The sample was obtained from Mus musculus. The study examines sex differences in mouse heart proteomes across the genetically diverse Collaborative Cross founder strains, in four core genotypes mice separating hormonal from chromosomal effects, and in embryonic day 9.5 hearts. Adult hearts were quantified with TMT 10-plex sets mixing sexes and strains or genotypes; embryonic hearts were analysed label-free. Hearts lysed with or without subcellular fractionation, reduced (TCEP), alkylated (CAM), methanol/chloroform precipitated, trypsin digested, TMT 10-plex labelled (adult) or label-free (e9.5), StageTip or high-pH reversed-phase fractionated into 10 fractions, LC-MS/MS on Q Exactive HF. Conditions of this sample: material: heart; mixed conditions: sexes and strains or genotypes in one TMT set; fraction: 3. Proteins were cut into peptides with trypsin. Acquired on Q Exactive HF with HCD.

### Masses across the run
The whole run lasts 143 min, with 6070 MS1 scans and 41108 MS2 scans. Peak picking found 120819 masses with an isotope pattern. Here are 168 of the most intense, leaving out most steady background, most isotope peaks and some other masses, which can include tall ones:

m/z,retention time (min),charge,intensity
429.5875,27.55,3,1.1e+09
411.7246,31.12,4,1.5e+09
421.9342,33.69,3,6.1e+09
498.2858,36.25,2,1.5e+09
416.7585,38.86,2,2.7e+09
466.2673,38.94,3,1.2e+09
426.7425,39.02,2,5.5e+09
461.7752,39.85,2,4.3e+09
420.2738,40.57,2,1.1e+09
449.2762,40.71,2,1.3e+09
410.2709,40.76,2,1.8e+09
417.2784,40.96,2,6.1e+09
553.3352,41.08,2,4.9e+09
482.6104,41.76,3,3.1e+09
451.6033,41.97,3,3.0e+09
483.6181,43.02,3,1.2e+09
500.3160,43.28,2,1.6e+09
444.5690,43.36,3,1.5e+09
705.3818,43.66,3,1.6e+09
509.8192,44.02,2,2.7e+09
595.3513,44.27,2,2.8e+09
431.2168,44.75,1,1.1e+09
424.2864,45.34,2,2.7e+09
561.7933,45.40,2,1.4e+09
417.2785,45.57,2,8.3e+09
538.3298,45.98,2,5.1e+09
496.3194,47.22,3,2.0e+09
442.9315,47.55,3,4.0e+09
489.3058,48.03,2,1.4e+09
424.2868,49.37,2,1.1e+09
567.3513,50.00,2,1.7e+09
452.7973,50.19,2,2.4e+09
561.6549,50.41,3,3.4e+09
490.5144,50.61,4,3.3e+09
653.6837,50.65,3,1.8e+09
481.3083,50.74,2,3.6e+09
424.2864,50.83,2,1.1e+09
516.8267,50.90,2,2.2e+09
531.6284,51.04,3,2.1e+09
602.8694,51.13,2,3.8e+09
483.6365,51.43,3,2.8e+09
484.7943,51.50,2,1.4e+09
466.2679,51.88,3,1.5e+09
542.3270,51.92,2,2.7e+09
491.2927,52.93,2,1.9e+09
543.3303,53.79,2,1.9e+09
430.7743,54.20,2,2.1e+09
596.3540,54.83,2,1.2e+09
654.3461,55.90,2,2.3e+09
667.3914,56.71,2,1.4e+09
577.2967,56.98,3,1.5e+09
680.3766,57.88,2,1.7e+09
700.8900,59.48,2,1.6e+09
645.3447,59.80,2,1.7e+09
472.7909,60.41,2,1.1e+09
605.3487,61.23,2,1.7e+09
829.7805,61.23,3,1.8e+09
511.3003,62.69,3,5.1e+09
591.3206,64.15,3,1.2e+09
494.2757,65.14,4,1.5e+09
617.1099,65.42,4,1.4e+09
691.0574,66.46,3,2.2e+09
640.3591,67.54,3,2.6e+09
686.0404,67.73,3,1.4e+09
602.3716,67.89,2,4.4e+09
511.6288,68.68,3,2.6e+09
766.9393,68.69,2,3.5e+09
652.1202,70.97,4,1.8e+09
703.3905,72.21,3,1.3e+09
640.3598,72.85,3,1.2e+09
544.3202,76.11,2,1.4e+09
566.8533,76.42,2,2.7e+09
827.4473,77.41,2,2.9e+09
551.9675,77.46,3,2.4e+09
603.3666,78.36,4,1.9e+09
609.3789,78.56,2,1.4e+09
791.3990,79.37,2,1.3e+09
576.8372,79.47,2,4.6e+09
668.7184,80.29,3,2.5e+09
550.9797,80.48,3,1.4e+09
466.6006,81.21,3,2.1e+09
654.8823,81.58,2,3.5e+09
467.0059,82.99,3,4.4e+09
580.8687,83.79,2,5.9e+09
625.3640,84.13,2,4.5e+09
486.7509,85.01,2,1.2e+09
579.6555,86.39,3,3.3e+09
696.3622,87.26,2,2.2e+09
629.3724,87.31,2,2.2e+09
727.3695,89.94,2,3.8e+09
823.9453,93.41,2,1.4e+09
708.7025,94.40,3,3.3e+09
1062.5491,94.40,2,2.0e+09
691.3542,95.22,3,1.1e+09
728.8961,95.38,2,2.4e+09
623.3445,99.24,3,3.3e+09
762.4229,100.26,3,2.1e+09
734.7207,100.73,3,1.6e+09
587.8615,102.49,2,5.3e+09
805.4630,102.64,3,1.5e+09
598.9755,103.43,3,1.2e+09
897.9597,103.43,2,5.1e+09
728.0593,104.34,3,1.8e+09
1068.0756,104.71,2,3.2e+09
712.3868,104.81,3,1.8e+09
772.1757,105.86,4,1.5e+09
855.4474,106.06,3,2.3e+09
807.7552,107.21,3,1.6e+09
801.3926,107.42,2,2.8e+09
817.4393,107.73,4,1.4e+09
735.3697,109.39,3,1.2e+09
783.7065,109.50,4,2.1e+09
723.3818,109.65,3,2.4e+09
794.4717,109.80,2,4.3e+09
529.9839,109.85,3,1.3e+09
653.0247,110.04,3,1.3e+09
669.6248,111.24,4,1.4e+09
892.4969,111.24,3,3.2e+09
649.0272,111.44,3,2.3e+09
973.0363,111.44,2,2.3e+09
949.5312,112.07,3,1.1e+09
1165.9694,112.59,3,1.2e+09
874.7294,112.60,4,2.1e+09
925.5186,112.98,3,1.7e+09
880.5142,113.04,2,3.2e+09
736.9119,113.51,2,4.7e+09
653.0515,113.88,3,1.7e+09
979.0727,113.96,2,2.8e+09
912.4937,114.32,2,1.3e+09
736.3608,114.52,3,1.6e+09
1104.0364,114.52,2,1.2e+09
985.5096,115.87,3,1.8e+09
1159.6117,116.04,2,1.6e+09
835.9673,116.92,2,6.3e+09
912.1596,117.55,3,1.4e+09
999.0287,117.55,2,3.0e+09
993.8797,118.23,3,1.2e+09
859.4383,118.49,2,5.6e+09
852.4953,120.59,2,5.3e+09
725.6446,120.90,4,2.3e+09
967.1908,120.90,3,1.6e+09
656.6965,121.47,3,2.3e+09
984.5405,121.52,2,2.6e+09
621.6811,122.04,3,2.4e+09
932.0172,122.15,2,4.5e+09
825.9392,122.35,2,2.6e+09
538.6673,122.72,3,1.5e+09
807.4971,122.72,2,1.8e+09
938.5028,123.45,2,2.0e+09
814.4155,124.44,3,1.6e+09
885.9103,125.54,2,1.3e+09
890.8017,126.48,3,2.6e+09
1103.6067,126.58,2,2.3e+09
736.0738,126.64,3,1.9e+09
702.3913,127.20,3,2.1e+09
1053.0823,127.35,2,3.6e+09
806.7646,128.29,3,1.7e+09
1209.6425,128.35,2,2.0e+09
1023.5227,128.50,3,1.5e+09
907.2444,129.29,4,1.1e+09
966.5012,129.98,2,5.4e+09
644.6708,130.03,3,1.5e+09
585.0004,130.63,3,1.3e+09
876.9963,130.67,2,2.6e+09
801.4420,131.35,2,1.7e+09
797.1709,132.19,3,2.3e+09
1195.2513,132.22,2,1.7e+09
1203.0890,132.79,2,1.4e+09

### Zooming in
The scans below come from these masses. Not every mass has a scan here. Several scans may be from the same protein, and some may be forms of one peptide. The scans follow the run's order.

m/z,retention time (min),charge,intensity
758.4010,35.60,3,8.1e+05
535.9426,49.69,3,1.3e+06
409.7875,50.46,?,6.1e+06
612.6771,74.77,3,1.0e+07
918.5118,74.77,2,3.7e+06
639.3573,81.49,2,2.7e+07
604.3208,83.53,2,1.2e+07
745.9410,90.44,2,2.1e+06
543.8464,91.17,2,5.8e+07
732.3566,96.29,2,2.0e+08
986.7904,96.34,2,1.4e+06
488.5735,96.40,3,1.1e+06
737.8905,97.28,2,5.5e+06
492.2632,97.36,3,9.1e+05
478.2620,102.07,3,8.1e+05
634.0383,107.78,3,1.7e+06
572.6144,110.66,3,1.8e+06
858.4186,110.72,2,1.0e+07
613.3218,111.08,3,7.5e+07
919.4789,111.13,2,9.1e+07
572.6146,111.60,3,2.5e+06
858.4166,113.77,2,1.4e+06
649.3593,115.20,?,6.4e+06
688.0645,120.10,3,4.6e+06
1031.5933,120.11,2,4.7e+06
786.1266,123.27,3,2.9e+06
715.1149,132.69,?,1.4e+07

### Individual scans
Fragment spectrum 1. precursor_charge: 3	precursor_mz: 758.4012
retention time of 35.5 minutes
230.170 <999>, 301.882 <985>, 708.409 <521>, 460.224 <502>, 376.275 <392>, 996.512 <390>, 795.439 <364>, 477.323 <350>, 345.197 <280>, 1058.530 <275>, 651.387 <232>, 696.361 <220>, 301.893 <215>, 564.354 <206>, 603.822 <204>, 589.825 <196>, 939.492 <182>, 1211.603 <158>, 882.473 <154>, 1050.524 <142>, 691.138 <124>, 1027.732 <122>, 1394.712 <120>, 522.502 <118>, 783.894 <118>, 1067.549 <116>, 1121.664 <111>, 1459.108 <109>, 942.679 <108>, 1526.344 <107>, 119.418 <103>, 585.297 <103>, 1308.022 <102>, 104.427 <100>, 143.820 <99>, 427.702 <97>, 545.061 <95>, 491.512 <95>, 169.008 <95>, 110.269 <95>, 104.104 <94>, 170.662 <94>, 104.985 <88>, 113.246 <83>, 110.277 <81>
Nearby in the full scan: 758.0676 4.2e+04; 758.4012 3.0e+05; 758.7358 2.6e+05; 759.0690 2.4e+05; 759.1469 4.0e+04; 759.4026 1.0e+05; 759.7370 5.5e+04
Annotation:
230.170,intact tag
345.197,b1
376.275,y1
460.224,b2
477.323,y2
564.354,y3
603.822,b8 2+
651.387,y4
696.361,b11 2+
708.409,y5
795.439,y6
882.473,y7
939.492,y8
996.512,y9
1050.524,y10-NH3
1067.549,y10
1211.603,y12
Proposed peptide: (tmt)-DDK(tmt)GSTGSAGGSSGSSTK(tmt)
Estimated probability: 99%
Alternative assignments: nothing close
Protein: SAFB-like transcription modulator (Sltm, Q8CH25)

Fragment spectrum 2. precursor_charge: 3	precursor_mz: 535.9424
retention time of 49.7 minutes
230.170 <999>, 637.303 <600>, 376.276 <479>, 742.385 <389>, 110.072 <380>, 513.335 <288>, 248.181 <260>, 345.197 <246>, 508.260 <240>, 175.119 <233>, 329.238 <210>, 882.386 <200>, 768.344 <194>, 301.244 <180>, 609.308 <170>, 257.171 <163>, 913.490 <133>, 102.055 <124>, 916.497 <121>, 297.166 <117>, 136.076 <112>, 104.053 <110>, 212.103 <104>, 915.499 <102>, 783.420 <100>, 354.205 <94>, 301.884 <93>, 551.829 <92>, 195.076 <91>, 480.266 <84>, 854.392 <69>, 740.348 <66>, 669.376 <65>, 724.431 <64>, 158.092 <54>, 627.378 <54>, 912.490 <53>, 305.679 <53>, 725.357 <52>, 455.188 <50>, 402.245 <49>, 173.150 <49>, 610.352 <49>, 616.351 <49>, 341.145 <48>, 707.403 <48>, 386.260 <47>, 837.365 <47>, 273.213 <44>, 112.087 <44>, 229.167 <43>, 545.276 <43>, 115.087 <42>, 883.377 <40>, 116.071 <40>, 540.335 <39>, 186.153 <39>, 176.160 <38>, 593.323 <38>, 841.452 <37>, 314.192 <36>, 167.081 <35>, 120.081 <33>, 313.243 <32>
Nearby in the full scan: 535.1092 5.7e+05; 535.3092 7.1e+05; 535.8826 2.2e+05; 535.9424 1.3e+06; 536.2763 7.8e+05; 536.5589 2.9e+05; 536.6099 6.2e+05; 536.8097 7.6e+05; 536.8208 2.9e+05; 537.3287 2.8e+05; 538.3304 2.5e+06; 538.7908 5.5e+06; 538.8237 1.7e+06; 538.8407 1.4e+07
Annotation:
102.055,imm. E
104.053,imm. M
110.072,imm. H
136.076,imm. Y
212.103,int. NP
230.170,intact tag
257.171,y2 2+
305.679,y3-NH3 2+
314.192,y3 2+
345.197,b1
354.205,y4-NH3 2+
376.276,y1
480.266,a2
508.260,b2
513.335,y2
609.308,a3
610.352,y3-NH3
627.378,y3
637.303,b3
707.403,y4-NH3
724.431,y4
740.348,a4
768.344,b4
854.392,a5
882.386,b5
Proposed peptide: (tmt)-DYEMNPNHK(tmt)
Estimated probability: 99%
Alternative assignments: nothing close
Protein: SAFB-like transcription modulator (Sltm, Q8CH25)
Probable second peptide in the scan: (tmt)-VPNENIR, 2+, precursor 535.81. Ions: y1 175.119, y3 402.245, b3 540.335, b4 669.376, y6 742.385, b5 783.420

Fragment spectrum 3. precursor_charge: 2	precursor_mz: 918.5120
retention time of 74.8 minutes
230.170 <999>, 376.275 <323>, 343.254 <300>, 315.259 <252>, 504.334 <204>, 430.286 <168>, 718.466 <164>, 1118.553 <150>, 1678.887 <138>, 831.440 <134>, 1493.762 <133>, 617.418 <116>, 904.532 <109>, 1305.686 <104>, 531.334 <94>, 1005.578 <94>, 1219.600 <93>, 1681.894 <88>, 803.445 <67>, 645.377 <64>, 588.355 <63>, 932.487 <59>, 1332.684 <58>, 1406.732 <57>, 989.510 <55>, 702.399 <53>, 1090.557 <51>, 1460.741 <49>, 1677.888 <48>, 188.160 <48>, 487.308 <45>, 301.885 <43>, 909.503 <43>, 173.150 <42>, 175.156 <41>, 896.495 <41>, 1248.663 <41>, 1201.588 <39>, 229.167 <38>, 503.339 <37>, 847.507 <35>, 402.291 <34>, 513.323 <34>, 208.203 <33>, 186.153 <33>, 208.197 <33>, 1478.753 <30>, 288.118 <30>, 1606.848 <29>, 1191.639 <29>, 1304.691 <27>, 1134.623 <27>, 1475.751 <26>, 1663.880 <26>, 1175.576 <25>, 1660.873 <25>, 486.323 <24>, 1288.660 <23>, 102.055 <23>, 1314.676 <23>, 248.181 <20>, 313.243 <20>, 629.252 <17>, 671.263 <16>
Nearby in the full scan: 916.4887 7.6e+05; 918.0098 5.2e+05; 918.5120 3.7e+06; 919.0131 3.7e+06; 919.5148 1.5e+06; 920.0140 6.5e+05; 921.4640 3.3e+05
Annotation:
102.055,imm. E
230.170,intact tag
288.118,int. GET
315.259,a1
343.254,b1
376.275,y1
402.291,a2
430.286,b2
486.323,y2-H2O
487.308,y2-NH3
503.339,a3
504.334,y2
513.323,b3-H2O
531.334,b3
588.355,b4
617.418,y3
645.377,b5
702.399,b6
718.466,y4
803.445,a7
831.440,b7
847.507,y5
904.532,y6
909.503,parent-H2O 2+
932.487,b8
989.510,b9
1005.578,y7
1090.557,a10
1118.553,b10
1134.623,y8
1191.639,y9
1201.588,b11-H2O
1219.600,b11
1248.663,y10
1288.660,y11-NH3
1304.691,a12
1305.686,y11
1314.676,b12-H2O
1332.684,b12
1406.732,y12
1460.741,b13
1475.751,y13-H2O
1493.762,y13
Proposed peptide: (tmt)-ISTGGGETGETLQK(tmt)
Estimated probability: 99%
Alternative assignments: nothing close
Protein: Periostin (Postn, Q62009)

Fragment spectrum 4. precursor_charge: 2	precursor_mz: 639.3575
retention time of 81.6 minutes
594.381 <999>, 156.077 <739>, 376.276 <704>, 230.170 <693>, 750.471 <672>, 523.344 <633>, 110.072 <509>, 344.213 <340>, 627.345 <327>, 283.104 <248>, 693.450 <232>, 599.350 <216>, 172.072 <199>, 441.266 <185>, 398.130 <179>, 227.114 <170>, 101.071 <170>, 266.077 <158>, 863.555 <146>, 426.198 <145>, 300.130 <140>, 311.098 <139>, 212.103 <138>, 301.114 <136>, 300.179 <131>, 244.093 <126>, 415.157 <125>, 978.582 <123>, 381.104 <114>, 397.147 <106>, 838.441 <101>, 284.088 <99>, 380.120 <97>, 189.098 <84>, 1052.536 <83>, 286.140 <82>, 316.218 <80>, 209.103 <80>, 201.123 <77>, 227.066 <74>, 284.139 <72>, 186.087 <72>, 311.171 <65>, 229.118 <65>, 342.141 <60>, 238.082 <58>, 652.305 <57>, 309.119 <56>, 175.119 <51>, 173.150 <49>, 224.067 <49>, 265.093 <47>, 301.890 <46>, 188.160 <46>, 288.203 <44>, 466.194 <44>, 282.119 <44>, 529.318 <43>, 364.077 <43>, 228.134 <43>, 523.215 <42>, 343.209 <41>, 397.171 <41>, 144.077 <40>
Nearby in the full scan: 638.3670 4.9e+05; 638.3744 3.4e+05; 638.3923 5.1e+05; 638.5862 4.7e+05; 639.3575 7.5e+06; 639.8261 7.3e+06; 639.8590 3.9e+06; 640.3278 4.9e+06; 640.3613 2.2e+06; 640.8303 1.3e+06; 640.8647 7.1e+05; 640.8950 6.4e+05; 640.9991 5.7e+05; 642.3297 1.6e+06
Annotation:
101.071,imm. Q
144.077,a2
172.072,b2
186.087,int. GQ
201.123,int. DL-CO
228.134,int. GVA
229.118,int. DL
230.170,intact tag
244.093,int. QD
282.119,b3-H2O
283.104,b3-NH3
286.140,int. DLG
300.130,b3
301.114,int. GQD
376.276,y1
397.147,b4-H2O
398.130,b4-NH3
415.157,b4
523.344,y2
594.381,y3
693.450,y4
750.471,y5
863.555,y6
978.582,y7
Proposed peptide: NGQDLGVAFK(tmt)
Estimated probability: 99%
Alternative assignments: nothing close
Protein: Heterogeneous nuclear ribonucleoprotein U (Hnrnpu, Q8VEK3)

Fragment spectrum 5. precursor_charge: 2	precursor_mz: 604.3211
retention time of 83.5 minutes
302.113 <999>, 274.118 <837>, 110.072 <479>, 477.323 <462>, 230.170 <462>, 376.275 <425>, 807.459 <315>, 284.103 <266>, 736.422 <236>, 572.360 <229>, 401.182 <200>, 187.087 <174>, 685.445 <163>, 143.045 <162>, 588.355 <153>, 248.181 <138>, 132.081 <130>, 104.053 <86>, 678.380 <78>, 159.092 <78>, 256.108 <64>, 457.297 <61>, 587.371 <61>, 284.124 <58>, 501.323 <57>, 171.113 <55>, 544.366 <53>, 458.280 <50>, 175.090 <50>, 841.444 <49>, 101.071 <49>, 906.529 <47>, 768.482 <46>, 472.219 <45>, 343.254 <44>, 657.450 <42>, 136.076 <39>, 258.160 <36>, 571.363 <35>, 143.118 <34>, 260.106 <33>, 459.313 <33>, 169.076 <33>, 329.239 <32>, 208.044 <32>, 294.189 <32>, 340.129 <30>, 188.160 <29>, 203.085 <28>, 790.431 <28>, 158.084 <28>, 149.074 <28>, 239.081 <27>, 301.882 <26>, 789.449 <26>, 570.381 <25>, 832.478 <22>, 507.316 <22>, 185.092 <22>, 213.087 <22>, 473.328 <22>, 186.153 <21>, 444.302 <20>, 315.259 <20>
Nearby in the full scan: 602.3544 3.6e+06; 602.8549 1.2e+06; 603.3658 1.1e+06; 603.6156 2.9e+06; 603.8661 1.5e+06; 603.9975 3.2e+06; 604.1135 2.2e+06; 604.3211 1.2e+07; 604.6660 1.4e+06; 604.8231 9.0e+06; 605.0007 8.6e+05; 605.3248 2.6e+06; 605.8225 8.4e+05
Annotation:
101.071,imm. Q
104.053,imm. M
143.118,int. VA-CO
159.092,imm. W
171.113,int. VA
175.090,int. AM-CO
203.085,int. AM
230.170,intact tag
260.106,int. MQ
274.118,a2
284.103,b2-H2O
302.113,b2
376.275,y1
401.182,b3
459.313,y2-H2O
472.219,b4
477.323,y2
587.371,y3-H2O
588.355,y3-NH3
736.422,y4
789.449,y5-H2O
790.431,y5-NH3
807.459,y5
906.529,y6
Proposed peptide: DWVAMQTK(tmt)
Estimated probability: 99%
Alternative assignments: nothing close
Protein: Cytochrome c oxidase subunit 4 isoform 1, mitochondrial (Cox4i1, P19783)

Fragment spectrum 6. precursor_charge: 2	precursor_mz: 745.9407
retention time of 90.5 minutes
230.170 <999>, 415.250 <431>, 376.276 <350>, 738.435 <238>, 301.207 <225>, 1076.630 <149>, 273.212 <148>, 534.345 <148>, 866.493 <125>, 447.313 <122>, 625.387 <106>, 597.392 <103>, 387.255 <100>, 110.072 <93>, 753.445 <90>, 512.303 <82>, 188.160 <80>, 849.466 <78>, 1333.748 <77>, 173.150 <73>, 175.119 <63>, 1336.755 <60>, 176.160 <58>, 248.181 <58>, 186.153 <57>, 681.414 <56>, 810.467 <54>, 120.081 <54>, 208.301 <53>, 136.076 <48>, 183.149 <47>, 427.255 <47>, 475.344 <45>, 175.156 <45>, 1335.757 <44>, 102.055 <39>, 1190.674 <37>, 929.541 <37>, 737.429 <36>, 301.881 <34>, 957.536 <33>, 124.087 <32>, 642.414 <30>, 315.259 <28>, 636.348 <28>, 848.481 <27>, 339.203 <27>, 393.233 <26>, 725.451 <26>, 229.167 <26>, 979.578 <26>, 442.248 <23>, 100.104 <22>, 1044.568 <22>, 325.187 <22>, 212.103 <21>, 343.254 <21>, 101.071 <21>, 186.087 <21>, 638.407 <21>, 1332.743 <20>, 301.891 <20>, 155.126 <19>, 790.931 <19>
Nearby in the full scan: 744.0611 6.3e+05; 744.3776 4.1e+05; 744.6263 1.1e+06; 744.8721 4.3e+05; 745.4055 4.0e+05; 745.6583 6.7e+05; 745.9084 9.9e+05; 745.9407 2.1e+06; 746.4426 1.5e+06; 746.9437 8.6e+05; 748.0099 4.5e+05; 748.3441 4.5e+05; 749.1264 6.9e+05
Annotation:
101.071,imm. Q
120.081,imm. F
186.087,int. QG
212.103,int. NP
230.170,intact tag
273.212,a1
301.207,b1
325.187,int. NPI
339.203,int. PIQ
376.276,y1
387.255,a2
415.250,b2
447.313,y2
512.303,b3
534.345,y3
597.392,a4
625.387,b4
681.414,y4
725.451,a5
737.429,parent-NH3 2+
738.435,y5
753.445,b5
810.467,b6
848.481,y6-H2O
849.466,y6-NH3
866.493,y6
929.541,a7
957.536,b7
979.578,y7
1044.568,b8
1076.630,y8
1190.674,y9
Proposed peptide: (tmt)-ANPIQGFSAK(tmt)
Estimated probability: 99%
Alternative assignments: nothing close
Protein: Cytochrome c oxidase subunit 4 isoform 1, mitochondrial (Cox4i1, P19783)

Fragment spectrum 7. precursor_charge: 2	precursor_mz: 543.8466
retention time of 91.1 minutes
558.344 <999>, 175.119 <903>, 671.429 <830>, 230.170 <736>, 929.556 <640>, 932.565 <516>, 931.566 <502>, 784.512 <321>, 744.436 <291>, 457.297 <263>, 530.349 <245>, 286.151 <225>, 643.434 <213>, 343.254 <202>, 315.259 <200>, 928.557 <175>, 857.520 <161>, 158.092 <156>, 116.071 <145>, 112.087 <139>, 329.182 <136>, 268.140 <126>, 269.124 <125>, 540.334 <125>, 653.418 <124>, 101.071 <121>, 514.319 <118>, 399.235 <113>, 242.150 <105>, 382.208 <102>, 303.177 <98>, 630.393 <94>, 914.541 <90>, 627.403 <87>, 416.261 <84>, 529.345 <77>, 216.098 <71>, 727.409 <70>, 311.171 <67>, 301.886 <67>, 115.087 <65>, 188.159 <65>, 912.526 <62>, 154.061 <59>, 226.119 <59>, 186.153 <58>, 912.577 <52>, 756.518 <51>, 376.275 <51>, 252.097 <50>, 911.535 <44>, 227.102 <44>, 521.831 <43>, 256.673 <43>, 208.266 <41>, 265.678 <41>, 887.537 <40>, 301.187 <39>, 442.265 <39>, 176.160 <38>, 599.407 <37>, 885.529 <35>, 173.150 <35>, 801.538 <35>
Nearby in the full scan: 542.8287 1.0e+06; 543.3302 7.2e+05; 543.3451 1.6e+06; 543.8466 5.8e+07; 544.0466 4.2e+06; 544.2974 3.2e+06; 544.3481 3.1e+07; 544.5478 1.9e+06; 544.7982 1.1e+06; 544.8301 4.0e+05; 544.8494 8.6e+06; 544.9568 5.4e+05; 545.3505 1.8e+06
Annotation:
101.071,imm. Q
112.087,imm. R-NH3
158.092,y1-NH3
175.119,y1
216.098,int. NT
230.170,intact tag
242.150,int. LQ
286.151,y2-NH3
303.177,y2
311.171,int. NTL-H2O
315.259,a1
329.182,int. NTL
343.254,b1
399.235,y3-NH3
416.261,y3
442.265,int. NTLL
457.297,b2
529.345,y4
530.349,a3
540.334,b3-H2O
558.344,b3
630.393,y5
643.434,a4
653.418,b4-H2O
671.429,b4
727.409,y6-NH3
744.436,y6
756.518,a5
784.512,b5
912.577,b6
Proposed peptide: (tmt)-LNTLLQR
Estimated probability: 99%
Alternative assignments: nothing close
Protein: Heterogeneous nuclear ribonucleoprotein U (Hnrnpu, Q8VEK3)

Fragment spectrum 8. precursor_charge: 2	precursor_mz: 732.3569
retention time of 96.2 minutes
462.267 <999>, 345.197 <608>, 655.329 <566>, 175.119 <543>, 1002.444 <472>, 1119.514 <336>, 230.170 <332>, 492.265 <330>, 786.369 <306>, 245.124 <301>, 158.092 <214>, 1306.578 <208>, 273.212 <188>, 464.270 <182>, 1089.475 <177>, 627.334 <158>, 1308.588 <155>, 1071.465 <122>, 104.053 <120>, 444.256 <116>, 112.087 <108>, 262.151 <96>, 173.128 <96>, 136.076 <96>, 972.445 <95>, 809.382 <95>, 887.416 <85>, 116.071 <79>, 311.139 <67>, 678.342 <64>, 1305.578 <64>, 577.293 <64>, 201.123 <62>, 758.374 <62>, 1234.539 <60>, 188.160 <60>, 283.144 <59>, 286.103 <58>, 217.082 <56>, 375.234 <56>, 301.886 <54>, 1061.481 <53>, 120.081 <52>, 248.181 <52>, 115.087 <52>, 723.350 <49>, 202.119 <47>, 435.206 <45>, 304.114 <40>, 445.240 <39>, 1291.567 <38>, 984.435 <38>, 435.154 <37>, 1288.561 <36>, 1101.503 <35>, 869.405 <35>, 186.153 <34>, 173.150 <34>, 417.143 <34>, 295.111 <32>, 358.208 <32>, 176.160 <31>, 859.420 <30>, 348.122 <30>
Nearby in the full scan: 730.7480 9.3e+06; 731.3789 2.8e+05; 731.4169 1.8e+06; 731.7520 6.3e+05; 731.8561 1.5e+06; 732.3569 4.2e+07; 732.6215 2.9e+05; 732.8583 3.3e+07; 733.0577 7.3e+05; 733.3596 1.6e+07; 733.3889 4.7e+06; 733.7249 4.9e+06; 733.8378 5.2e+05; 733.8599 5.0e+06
Annotation:
104.053,imm. M
112.087,imm. R-NH3
120.081,imm. F
136.076,imm. Y
158.092,y1-NH3
173.128,int. SI-CO
175.119,y1
201.123,int. SI
217.082,int. TD
230.170,intact tag
245.124,y2-NH3
262.151,y2
283.144,int. FY-CO
286.103,int. TDS-H2O
295.111,int. YM
304.114,int. TDS
311.139,int. FY
345.197,b1
348.122,int. MTD
358.208,y3-NH3
375.234,y3
435.154,int. MTDS
444.256,y4-H2O
445.240,y4-NH3
462.267,y4
464.270,a2
492.265,b2
577.293,y5
627.334,a3
655.329,b3
678.342,y6
723.350,parent-H2O 2+
758.374,a4
786.369,b4
809.382,y7
859.420,a5
869.405,b5-H2O
887.416,b5
972.445,y8
984.435,b6-H2O
1002.444,b6
1061.481,a7
1071.465,b7-H2O
1089.475,b7
1101.503,y9-H2O
1119.514,y9
Proposed peptide: (tmt)-DFYMTDSISR
Estimated probability: 99%
Alternative assignments: nothing close
Protein: NADH-ubiquinone oxidoreductase 75 kDa subunit, mitochondrial (Ndufs1, Q91VD9)

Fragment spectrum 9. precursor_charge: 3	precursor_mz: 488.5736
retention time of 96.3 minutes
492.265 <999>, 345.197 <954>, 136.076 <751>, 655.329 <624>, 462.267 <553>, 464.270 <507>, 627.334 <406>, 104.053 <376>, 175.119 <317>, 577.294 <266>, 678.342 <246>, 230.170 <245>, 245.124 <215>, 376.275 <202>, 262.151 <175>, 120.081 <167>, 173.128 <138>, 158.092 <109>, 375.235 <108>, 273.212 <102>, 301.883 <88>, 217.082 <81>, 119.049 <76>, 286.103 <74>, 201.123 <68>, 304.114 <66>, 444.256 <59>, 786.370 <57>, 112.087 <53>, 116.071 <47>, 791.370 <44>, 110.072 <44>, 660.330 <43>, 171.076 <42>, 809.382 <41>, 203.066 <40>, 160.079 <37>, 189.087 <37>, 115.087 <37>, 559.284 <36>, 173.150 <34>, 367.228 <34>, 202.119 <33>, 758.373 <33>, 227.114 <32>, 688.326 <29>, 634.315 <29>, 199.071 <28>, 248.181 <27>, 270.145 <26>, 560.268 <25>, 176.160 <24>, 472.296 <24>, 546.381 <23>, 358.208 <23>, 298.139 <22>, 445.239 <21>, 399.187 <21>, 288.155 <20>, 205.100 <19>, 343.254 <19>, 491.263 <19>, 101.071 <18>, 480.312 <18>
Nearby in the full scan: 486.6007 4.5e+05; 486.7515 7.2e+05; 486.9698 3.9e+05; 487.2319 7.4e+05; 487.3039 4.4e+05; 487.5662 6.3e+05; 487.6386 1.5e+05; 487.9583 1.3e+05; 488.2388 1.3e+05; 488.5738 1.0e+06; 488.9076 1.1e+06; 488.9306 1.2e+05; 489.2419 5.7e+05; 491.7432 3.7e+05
Same neutral mass as scan 8, at another charge and at about the same time. The peaks in common include that scan's b4, y1, y2, y3, y4, y5, y6 and y7.
Annotation:
104.053,imm. M
112.087,imm. R-NH3
120.081,imm. F
136.076,imm. Y
158.092,y1-NH3
173.128,int. SI-CO
175.119,y1
189.087,int. TD-CO
199.071,int. TD-H2O
201.123,int. SI
203.066,int. DS
217.082,int. TD
230.170,intact tag
245.124,y2-NH3
262.151,y2
270.145,int. SIS-H2O
286.103,int. TDS-H2O
288.155,int. SIS
304.114,int. TDS
345.197,b1
358.208,y3-NH3
375.235,y3
444.256,y4-H2O
445.239,y4-NH3
462.267,y4
464.270,a2
492.265,b2
559.284,y5-H2O
577.294,y5
627.334,a3
655.329,b3
660.330,y6-H2O
678.342,y6
758.373,a4
786.370,b4
791.370,y7-H2O
809.382,y7
Proposed peptide: (tmt)-DFYMTDSISR
Estimated probability: 99%
Alternative assignments: nothing close
Protein: NADH-ubiquinone oxidoreductase 75 kDa subunit, mitochondrial (Ndufs1, Q91VD9)

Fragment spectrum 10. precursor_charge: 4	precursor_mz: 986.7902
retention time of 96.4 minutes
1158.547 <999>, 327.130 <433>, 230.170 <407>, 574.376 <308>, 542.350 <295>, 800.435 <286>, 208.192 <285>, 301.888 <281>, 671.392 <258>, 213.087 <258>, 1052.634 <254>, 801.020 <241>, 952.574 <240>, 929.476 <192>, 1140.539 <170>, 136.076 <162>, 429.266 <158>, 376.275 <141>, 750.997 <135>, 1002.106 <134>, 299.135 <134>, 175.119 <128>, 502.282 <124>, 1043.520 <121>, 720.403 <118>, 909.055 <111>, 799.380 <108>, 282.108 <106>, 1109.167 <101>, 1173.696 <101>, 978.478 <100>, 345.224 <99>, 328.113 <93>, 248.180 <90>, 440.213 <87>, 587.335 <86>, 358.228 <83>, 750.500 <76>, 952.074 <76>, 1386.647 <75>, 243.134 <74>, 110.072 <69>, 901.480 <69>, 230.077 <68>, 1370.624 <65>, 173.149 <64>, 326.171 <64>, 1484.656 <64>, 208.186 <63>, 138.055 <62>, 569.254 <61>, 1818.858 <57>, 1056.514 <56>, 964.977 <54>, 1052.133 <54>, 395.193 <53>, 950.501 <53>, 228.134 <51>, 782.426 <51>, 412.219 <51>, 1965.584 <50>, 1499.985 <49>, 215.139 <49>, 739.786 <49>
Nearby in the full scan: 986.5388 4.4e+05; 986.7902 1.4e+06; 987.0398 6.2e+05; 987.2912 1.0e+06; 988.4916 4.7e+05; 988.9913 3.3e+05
Annotation:
213.087,int. DP
215.139,int. LT
228.134,int. NI
230.077,int. DN
230.170,intact tag
243.134,int. IE
327.130,int. PDN
328.113,int. DPD
358.228,b1
376.275,y1
429.266,b2
440.213,int. PDNI
542.350,b3
569.254,int. PDNIE
574.376,y3
671.392,b4
739.786,y14 3+
750.500,y7 2+
750.997,y7 2+ isotope
782.426,b5-H2O
800.435,b5
801.020,y8 2+
901.480,a6
909.055,y10 2+
929.476,b6
952.574,y11 2+
1002.106,y12 2+
1043.520,b8
1052.634,y13 2+
1109.167,y14 2+
1140.539,b9-H2O
1158.547,b9
1173.696,y15 2+
1370.624,b11
1484.656,b12
1499.985,y7
Proposed peptide: (tmt)-QAIEEEGGDPDNIELTVSTDTPNK(tmt)K(tmt)PTK(tmt) selected as M+1
Estimated probability: 99%
Alternative assignments: nothing close
Protein: SAFB-like transcription modulator (Sltm, Q8CH25)

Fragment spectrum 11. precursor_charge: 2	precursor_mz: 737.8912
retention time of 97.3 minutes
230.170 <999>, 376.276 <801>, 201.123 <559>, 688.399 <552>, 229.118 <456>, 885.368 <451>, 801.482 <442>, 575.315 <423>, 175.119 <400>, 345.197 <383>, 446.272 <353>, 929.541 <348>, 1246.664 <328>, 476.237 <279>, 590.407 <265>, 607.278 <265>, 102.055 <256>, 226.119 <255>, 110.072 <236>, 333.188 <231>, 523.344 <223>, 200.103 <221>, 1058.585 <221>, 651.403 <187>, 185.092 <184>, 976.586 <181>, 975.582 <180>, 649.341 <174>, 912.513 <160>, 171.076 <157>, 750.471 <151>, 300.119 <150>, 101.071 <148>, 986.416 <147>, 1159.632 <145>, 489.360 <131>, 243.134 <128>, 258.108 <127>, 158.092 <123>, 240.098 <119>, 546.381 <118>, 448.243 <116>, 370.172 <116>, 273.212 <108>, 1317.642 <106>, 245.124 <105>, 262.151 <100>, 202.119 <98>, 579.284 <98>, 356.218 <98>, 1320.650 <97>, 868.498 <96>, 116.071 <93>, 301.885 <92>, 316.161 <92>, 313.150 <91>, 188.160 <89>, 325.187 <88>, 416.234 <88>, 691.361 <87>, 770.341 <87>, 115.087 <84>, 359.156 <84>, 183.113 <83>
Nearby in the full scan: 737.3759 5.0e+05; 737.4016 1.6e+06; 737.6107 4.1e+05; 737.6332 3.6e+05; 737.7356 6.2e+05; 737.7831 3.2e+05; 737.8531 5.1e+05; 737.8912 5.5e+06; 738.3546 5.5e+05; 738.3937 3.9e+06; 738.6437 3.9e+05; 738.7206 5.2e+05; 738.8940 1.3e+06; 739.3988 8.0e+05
Annotation:
230.170,intact tag
345.197,b1
376.276,y1
448.243,a2
476.237,b2
489.360,y2
579.284,a3
590.407,y3
607.278,b3
770.341,b4
868.498,y5
885.368,b5
986.416,b6
Proposed peptide: (tmt)-DMMYDTIK(tmt)
Estimated probability: 99%
Alternative assignments: nothing close
Protein: Leucine-rich repeat flightless-interacting protein 2 (Lrrfip2, A0A0G2JFV5)

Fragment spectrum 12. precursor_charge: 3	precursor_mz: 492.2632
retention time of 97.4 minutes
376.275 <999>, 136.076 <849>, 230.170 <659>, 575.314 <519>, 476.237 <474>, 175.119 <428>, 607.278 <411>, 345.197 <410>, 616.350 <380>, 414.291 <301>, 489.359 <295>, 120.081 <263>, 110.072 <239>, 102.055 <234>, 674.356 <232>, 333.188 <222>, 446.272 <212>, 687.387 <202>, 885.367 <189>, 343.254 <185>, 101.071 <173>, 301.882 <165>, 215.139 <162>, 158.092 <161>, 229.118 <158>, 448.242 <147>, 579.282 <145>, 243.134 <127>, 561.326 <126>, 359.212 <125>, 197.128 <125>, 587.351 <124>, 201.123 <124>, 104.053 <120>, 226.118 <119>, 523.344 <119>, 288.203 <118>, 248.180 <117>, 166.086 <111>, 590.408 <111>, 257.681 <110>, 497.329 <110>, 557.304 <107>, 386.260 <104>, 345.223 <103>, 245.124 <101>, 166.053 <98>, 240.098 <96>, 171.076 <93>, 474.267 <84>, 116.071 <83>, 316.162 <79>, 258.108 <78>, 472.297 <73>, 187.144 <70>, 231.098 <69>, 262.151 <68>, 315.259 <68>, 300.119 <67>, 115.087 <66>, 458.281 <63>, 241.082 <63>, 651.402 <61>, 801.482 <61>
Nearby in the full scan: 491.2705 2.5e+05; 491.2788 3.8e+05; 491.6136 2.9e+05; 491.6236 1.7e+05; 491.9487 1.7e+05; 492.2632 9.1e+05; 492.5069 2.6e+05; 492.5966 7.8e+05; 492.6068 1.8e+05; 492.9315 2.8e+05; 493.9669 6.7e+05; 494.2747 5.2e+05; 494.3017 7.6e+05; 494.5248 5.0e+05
The same neutral mass as scan 11, at another charge and at about the same time. Shared peaks include scan 11's b1, b2, b3, b5, y1, y2 and y3.
Annotation:
104.053,imm. M
136.076,imm. Y
230.170,intact tag
345.197,b1
376.275,y1
448.242,a2
476.237,b2
489.359,y2
579.282,a3
590.408,y3
607.278,b3
885.367,b5
Proposed peptide: (tmt)-DMMYDTIK(tmt)
Estimated probability: 98%
Alternative assignments: nothing close
Protein: Leucine-rich repeat flightless-interacting protein 2 (Lrrfip2, A0A0G2JFV5)

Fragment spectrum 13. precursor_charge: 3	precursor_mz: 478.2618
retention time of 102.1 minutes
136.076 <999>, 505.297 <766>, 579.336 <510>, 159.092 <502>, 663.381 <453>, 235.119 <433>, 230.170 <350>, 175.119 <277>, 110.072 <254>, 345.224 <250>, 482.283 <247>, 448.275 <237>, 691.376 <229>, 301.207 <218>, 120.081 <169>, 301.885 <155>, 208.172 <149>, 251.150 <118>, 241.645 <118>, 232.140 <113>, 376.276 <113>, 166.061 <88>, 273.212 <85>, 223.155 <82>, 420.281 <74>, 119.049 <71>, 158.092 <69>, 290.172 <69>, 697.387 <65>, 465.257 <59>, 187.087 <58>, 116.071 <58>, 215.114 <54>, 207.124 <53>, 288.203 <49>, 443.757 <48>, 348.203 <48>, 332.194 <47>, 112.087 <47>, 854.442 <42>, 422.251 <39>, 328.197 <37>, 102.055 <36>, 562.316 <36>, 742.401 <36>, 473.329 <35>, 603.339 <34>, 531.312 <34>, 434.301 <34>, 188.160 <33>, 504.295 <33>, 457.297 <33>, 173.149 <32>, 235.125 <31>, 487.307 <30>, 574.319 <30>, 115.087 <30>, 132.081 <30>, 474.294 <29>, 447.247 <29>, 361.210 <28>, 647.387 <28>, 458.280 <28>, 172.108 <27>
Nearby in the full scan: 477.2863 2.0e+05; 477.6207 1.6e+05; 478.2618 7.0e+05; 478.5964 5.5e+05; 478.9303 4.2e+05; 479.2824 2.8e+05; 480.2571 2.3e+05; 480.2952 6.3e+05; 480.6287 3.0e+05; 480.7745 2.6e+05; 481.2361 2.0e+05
Annotation:
110.072,imm. H
112.087,imm. R-NH3
120.081,imm. F
136.076,imm. Y
158.092,y1-NH3
159.092,imm. W
175.119,y1
207.124,int. PH-CO
215.114,y2-NH3
223.155,int. HL-CO
230.170,intact tag
232.140,y2
235.119,int. PH
241.645,y4 2+
251.150,int. HL
273.212,a1
290.172,y5 2+
301.207,b1
328.197,y3-NH3
345.224,y3
348.203,int. PHL
420.281,a2
448.275,b2
465.257,y4-NH3
482.283,y4
505.297,b3
579.336,y5
663.381,a4
691.376,b4
742.401,y6
854.442,b5
Proposed peptide: (tmt)-AFGWYPHLGR
Estimated probability: 99%
Alternative assignments: nothing close
Protein: Lactadherin (Mfge8, P21956)

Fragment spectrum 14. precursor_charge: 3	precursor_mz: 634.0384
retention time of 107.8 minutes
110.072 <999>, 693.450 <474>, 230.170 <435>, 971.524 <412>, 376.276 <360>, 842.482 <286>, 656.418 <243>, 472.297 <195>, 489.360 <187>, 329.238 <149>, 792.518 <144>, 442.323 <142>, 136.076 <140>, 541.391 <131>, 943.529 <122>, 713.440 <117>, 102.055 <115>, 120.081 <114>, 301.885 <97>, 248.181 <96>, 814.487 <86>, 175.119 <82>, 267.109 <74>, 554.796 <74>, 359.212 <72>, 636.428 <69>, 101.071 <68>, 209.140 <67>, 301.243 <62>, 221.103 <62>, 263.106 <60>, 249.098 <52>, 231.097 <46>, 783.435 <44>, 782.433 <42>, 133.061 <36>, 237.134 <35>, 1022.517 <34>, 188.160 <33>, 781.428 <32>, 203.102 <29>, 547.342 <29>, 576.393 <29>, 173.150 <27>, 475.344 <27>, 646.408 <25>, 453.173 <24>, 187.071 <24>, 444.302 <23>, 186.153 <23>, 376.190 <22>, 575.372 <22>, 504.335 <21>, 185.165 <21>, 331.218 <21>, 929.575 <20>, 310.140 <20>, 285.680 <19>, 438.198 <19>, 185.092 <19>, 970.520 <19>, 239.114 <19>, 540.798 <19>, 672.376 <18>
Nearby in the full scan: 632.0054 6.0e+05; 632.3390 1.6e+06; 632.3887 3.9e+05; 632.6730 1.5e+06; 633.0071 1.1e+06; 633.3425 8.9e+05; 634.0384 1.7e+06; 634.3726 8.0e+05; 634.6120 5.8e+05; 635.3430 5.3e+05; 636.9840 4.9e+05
Annotation:
102.055,imm. E
110.072,imm. H
120.081,imm. F
187.071,int. GE
209.140,int. HV-CO
230.170,intact tag
237.134,int. HV
239.114,int. EH-CO
249.098,int. EH-H2O
267.109,int. EH
301.243,a1
329.238,b1
376.276,y1
442.323,b2
453.173,int. GEEH
489.360,y2
541.391,b3
554.796,b8 2+
636.428,y3
656.418,b4
693.450,y4
713.440,b5
792.518,y5
814.487,a6
842.482,b6
929.575,y6
943.529,a7
971.524,b7
Proposed peptide: (tmt)-VLVDGEEHVGFLK(tmt)
Estimated probability: 99%
Alternative assignments: nothing close
Protein: Endoplasmic reticulum membrane protein complex subunit 7 (Emc7, Q9EP72)

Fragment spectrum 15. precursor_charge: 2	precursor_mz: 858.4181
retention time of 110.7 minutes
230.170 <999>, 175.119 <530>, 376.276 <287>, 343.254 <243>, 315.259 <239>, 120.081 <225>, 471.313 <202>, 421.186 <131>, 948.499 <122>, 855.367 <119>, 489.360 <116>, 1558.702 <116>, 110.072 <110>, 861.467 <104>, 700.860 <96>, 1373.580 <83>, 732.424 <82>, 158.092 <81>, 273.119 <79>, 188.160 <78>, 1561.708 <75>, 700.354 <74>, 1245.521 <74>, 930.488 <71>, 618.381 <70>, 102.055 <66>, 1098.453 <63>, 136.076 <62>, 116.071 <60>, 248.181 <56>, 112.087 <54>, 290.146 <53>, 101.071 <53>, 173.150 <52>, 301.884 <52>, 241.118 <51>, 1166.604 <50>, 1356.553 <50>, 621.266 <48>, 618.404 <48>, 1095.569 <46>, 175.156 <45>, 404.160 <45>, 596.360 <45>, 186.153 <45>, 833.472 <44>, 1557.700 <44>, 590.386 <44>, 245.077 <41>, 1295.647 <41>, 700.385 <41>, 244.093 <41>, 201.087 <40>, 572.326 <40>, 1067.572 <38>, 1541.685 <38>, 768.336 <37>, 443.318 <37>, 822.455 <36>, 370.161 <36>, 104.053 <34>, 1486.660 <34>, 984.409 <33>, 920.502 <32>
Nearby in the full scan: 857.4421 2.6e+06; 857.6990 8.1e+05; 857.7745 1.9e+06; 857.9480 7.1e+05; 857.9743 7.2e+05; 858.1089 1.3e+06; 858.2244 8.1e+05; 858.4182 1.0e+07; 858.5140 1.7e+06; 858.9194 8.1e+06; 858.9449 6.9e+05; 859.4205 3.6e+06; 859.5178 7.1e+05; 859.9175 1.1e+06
Annotation:
101.071,imm. Q
102.055,imm. E
104.053,imm. M
112.087,imm. R-NH3
120.081,imm. F
158.092,y1-NH3
175.119,y1
201.087,int. AE
230.170,intact tag
244.093,int. NE
273.119,y2-NH3
290.146,y2
315.259,a1
343.254,b1
404.160,y3-NH3
421.186,y3
443.318,a2
471.313,b2
590.386,a3
618.381,b3
621.266,y5
732.424,b4
768.336,y6
833.472,a5
855.367,y7
861.467,b5
920.502,a6
930.488,b6-H2O
948.499,b6
984.409,y8
1067.572,a7
1095.569,b7
1098.453,y9
1166.604,b8
1245.521,y10
1295.647,b9
1356.553,y11-NH3
1373.580,y11
Proposed peptide: (tmt)-IQFNESFAEMN(deam)R
Estimated probability: 99%
Alternative assignments: nothing close
Protein: Cytochrome c oxidase subunit 4 isoform 1, mitochondrial (Cox4i1, P19783)

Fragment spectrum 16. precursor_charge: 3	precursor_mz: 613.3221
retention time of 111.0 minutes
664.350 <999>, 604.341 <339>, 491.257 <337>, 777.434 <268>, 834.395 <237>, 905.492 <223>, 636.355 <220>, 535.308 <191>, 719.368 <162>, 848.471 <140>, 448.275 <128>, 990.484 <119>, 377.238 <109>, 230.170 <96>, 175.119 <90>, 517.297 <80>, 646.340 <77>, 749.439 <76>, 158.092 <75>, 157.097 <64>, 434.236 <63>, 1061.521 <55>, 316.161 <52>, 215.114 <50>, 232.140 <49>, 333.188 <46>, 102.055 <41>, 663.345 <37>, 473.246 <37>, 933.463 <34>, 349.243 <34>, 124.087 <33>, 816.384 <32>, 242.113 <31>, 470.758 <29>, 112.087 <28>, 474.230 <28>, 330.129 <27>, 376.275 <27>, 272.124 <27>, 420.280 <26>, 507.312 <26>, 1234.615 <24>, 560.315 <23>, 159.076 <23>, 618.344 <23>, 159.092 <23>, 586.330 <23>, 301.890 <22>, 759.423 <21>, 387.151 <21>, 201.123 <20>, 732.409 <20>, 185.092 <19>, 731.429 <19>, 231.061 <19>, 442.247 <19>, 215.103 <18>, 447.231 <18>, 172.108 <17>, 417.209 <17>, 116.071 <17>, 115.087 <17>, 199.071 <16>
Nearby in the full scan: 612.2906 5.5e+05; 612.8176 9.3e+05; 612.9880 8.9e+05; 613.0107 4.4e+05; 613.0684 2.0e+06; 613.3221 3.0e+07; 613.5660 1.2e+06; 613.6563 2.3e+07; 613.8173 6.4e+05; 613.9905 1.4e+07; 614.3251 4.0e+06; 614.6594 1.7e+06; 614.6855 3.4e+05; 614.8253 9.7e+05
Annotation:
102.055,imm. E
112.087,imm. R-NH3
157.097,int. GV
158.092,y1-NH3
159.076,int. AS
175.119,y1
215.103,int. VD
215.114,y2-NH3
230.170,intact tag
231.061,int. DD
232.140,y2
272.124,int. GVD
316.161,y3-NH3
330.129,int. VDD
333.188,y3
349.243,a1
377.238,b1
387.151,int. GVDD
417.209,y4-NH3
420.280,a2
434.236,y4
448.275,b2
473.246,y5-H2O
474.230,y5-NH3
491.257,y5
507.312,a3
517.297,b3-H2O
535.308,b3
586.330,y6-H2O
604.341,y6
636.355,a4
646.340,b4-H2O
664.350,b4
719.368,y7
749.439,a5
759.423,b5-H2O
777.434,b5
816.384,y8-H2O
834.395,y8
848.471,b6
905.492,b7
933.463,y9
990.484,y10
1061.521,y11
1234.615,b10
Proposed peptide: (tmt)-FASEIAGVDDLGTTGR
Estimated probability: 99%
Alternative assignments: nothing close
Protein: NADH-ubiquinone oxidoreductase 75 kDa subunit, mitochondrial (Ndufs1, Q91VD9)

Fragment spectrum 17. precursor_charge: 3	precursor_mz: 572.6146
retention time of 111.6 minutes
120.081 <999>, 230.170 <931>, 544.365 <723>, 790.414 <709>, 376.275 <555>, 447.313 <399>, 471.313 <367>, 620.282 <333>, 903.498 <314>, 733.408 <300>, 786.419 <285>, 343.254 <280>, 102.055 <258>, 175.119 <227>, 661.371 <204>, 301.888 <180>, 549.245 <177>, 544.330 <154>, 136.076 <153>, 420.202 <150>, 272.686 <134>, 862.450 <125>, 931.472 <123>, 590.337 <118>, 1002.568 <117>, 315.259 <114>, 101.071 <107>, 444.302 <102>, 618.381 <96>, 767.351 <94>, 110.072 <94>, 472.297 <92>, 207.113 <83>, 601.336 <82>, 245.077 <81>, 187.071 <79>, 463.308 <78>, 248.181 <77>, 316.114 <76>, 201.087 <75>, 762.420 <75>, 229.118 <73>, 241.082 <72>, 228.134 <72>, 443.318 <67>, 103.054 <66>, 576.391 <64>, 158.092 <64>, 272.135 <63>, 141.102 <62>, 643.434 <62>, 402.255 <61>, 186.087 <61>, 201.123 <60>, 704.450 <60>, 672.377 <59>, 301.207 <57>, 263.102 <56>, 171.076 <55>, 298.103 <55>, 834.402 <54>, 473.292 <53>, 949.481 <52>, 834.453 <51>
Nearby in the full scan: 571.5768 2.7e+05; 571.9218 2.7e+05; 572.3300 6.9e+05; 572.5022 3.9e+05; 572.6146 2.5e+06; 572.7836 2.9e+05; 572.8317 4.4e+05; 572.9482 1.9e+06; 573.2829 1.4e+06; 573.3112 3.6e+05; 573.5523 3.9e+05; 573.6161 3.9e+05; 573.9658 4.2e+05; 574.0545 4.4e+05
The same neutral mass as scan 15, at another charge. A modification may sit on another residue here, which would move the fragments between the two sites. The peaks in common include that scan's b1, b2, b3 and y1.
Annotation:
101.071,imm. Q
102.055,imm. E
120.081,imm. F
158.092,y1-NH3
175.119,y1
230.170,intact tag
272.135,y2-NH3
315.259,a1
343.254,b1
420.202,y3
443.318,a2
471.313,b2
549.245,y4
618.381,b3
620.282,y5
733.408,b4
767.351,y6
834.453,a5
862.450,b5
931.472,b6-H2O
949.481,b6
Proposed peptide: (tmt)-IQFN(deam)ESFAEMNR
Estimated probability: 99%
Alternative assignments: nothing close
Protein: Cytochrome c oxidase subunit 4 isoform 1, mitochondrial (Cox4i1, P19783)

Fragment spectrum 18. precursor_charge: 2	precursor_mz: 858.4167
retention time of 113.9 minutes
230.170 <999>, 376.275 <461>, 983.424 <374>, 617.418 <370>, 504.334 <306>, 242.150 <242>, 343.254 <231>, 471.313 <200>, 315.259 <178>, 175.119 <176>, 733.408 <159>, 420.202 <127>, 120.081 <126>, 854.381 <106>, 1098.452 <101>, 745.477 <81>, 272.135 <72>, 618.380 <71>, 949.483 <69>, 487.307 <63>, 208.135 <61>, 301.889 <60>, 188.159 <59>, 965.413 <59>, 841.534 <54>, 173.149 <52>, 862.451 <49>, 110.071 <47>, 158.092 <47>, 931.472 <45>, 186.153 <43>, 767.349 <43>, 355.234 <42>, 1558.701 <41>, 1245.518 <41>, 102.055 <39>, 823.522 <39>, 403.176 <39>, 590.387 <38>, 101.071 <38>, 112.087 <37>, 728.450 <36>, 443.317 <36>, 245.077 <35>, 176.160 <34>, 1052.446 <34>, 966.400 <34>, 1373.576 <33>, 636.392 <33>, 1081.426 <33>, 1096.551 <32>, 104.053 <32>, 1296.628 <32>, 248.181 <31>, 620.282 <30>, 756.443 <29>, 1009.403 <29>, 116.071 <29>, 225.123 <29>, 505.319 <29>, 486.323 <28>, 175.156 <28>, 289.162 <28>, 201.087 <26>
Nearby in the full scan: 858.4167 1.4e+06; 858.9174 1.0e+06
Same precursor as scan 15, but 3 min later. A modification may sit on another residue here, which would move the fragments between the two sites. The peaks in common include scan 15's b1, b2, b3, y1, y9, y10 and y11.
Annotation:
101.071,imm. Q
102.055,imm. E
104.053,imm. M
112.087,imm. R-NH3
120.081,imm. F
158.092,y1-NH3
175.119,y1
201.087,int. AE
230.170,intact tag
245.077,int. N(deam)E
272.135,y2-NH3
289.162,y2
315.259,a1
343.254,b1
403.176,y3-NH3
420.202,y3
443.317,a2
471.313,b2
590.387,a3
618.380,b3
620.282,y5
733.408,b4
767.349,y6
854.381,y7
862.451,b5
931.472,b6-H2O
949.483,b6
965.413,y8-H2O
966.400,y8-NH3
983.424,y8
1081.426,y9-NH3
1096.551,b7
1098.452,y9
1245.518,y10
1296.628,b9
1373.576,y11
Proposed peptide: (tmt)-IQFN(deam)ESFAEMNR
Estimated probability: 99%
Alternative assignments: nothing close
Protein: Cytochrome c oxidase subunit 4 isoform 1, mitochondrial (Cox4i1, P19783)

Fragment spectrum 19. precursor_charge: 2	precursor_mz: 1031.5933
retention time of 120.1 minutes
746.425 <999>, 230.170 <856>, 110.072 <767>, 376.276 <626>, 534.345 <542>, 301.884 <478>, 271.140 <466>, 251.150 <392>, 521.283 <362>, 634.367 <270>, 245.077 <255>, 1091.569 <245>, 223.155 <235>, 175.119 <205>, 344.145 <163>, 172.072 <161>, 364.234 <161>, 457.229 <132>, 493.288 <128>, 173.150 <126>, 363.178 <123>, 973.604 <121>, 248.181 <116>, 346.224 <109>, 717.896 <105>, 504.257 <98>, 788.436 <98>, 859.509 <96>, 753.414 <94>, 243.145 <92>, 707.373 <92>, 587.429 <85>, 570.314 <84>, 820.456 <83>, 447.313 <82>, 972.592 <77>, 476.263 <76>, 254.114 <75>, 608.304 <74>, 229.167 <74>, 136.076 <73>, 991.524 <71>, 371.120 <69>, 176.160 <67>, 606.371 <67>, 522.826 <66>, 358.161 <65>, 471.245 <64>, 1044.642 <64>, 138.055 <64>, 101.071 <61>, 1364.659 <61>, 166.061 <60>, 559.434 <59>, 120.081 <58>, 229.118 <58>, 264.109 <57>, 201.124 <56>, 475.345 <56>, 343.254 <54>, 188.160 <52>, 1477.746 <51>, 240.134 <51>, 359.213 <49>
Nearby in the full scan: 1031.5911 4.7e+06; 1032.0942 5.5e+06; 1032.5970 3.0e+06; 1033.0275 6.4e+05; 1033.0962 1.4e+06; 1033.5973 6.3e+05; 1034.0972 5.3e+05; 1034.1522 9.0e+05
Annotation:
110.072,imm. H
172.072,b2
201.124,int. ID-CO
223.155,int. IH-CO
229.118,int. ID
230.170,intact tag
243.145,a3
245.077,int. DE
251.150,int. IH
254.114,b3-NH3
271.140,b3
344.145,int. DEV
358.161,int. IDE
364.234,int. IHL
376.276,y1
447.313,y2
457.229,int. IDEV
471.245,int. LIDE
493.288,a5
504.257,b5-NH3
521.283,b5
534.345,y3
606.371,a6
634.367,b6
746.425,y5
859.509,y6
972.592,y7
991.524,b9
Proposed peptide: NGVIHLIDEVLIPDSAK(tmt)
Estimated probability: 99%
Alternative assignments: nothing close
Protein: Periostin (Postn, Q62009)

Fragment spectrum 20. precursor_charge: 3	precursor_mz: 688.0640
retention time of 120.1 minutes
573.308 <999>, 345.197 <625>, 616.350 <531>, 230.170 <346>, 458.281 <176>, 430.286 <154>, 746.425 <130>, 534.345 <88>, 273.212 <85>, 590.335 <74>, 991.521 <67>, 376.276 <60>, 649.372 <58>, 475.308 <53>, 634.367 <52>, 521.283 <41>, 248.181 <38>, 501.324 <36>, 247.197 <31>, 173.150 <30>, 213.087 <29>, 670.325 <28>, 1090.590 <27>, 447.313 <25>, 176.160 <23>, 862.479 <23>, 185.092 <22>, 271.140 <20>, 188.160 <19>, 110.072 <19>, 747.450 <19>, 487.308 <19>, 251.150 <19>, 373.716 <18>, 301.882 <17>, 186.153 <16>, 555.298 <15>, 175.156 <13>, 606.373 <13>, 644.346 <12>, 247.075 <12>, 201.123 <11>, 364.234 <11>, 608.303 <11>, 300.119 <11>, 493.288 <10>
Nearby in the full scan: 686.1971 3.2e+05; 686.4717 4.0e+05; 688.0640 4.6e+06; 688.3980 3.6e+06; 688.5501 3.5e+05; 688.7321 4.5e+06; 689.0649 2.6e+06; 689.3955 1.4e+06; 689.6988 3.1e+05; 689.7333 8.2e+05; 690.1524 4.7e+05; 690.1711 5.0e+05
Same neutral mass as scan 19, at another charge and at about the same time. Shared peaks include scan 19's b3, b5, b6, b9, y1, y2, y3 and y5.
Annotation:
110.072,imm. H
230.170,intact tag
271.140,b3
300.119,int. PDS
364.234,int. IHL
373.716,y5 2+
376.276,y1
430.286,y2-NH3
447.313,y2
493.288,a5
521.283,b5
534.345,y3
606.373,a6
616.350,b6-H2O
634.367,b6
649.372,y4
746.425,y5
747.450,b7
862.479,b8
991.521,b9
1090.590,b10
Proposed peptide: NGVIHLIDEVLIPDSAK(tmt)
Estimated probability: 99%
Alternative assignments: nothing close
Protein: Periostin (Postn, Q62009)

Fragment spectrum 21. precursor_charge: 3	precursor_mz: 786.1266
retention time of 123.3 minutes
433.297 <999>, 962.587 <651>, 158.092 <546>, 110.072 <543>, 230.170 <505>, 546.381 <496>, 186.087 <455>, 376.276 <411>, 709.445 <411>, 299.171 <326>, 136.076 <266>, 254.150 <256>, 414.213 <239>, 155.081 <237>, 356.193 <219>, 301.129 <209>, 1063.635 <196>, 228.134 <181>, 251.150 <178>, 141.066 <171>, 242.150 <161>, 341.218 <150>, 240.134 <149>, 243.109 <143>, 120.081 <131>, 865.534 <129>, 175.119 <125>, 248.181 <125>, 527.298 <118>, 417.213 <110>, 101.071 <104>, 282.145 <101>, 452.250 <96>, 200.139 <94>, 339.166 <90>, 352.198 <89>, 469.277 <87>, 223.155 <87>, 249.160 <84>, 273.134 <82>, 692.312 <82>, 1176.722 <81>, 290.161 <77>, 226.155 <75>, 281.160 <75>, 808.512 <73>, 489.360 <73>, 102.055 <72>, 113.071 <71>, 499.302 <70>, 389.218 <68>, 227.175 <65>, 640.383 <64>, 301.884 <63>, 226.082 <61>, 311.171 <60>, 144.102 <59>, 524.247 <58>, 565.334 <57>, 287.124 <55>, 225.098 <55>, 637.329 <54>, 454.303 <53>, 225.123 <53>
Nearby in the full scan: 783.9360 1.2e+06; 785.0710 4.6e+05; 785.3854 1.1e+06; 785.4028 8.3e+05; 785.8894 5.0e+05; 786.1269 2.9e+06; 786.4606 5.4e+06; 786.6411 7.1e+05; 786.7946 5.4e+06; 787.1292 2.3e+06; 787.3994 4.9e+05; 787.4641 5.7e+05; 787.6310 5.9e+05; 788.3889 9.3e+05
Annotation:
101.071,imm. Q
110.072,imm. H
136.076,imm. Y
155.081,int. PG
158.092,a2
186.087,b2
200.139,int. NI-CO
223.155,int. HL-CO
227.175,int. II
228.134,int. NI
230.170,intact tag
242.150,int. LQ
243.109,int. QN
251.150,int. HL
254.150,int. PGV
273.134,int. YH-CO
281.160,b3-H2O
282.145,b3-NH3
299.171,b3
301.129,int. YH
341.218,int. NII
352.198,int. HLT
356.193,int. LQN
376.276,y1
414.213,int. LYH
417.213,int. PGVY
433.297,y2
454.303,int. NIIL
469.277,int. LQNI
524.247,b5-NH3
527.298,int. ILYH
546.381,y3
637.329,b6-NH3
709.445,y4
808.512,y5
865.534,y6
962.587,y7
1063.635,y8
1176.722,y9
Proposed peptide: NALQNIILYHLTPGVYIGK(tmt)
Estimated probability: 99%
Alternative assignments: nothing close
Protein: Periostin (Postn, Q62009)

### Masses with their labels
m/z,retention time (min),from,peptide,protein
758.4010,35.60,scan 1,(tmt)-DDK(tmt)GSTGSAGGSSGSSTK(tmt),Sltm
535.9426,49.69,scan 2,(tmt)-DYEMNPNHK(tmt),Sltm
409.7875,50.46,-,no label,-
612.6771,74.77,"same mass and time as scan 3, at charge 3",(tmt)-ISTGGGETGETLQK(tmt),Postn
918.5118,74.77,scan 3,(tmt)-ISTGGGETGETLQK(tmt),Postn
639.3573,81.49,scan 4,NGQDLGVAFK(tmt),Hnrnpu
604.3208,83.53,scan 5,DWVAMQTK(tmt),Cox4i1
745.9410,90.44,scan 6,(tmt)-ANPIQGFSAK(tmt),Cox4i1
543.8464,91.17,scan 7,(tmt)-LNTLLQR,Hnrnpu
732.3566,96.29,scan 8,(tmt)-DFYMTDSISR,Ndufs1
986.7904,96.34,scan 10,(tmt)-QAIEEEGGDPDNIELTVSTDTPNK(tmt)K(tmt)PTK(tmt) selected as M+1,Sltm
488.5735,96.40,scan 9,(tmt)-DFYMTDSISR,Ndufs1
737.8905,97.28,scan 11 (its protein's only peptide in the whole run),(tmt)-DMMYDTIK(tmt),Lrrfip2 (rests on one peptide)
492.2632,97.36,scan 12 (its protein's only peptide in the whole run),(tmt)-DMMYDTIK(tmt),Lrrfip2 (rests on one peptide)
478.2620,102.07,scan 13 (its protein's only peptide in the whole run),(tmt)-AFGWYPHLGR,Mfge8 (rests on one peptide)
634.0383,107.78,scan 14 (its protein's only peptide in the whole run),(tmt)-VLVDGEEHVGFLK(tmt),Emc7 (rests on one peptide)
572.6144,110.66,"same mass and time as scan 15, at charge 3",(tmt)-IQFNESFAEMN(deam)R,Cox4i1
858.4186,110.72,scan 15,(tmt)-IQFNESFAEMN(deam)R,Cox4i1
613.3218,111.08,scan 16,(tmt)-FASEIAGVDDLGTTGR,Ndufs1
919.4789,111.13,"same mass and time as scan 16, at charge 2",(tmt)-FASEIAGVDDLGTTGR,Ndufs1
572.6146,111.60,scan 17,(tmt)-IQFN(deam)ESFAEMNR,Cox4i1
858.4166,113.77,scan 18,(tmt)-IQFN(deam)ESFAEMNR,Cox4i1
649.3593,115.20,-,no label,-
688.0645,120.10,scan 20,NGVIHLIDEVLIPDSAK(tmt),Postn
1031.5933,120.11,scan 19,NGVIHLIDEVLIPDSAK(tmt),Postn
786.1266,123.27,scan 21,NALQNIILYHLTPGVYIGK(tmt),Postn
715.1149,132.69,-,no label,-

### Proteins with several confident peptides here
- Scans 1, 2 and 10: 3 peptides of SAFB-like transcription modulator (Sltm, Q8CH25). These scans cover residues 54-81, 296-304 and 367-384 of its 1031 residues.
- Scans 3, 19, 20 and 21: 3 peptides of Periostin (Postn, Q62009). These scans cover residues 357-373, 559-577 and 767-780 of its 838 residues.
- Scans 4 and 7: 2 peptides of Heterogeneous nuclear ribonucleoprotein U (Hnrnpu, Q8VEK3). These scans cover residues 400-409 and 528-534 of its 800 residues.
- Scans 5, 6, 15, 17 and 18: 3 peptides of Cytochrome c oxidase subunit 4 isoform 1, mitochondrial (Cox4i1, P19783). These scans cover residues 84-95, 136-143 and 150-159 of its 169 residues.
- Scans 8, 9 and 16: 2 peptides of NADH-ubiquinone oxidoreductase 75 kDa subunit, mitochondrial (Ndufs1, Q91VD9). These scans cover residues 185-200 and 693-702 of its 727 residues.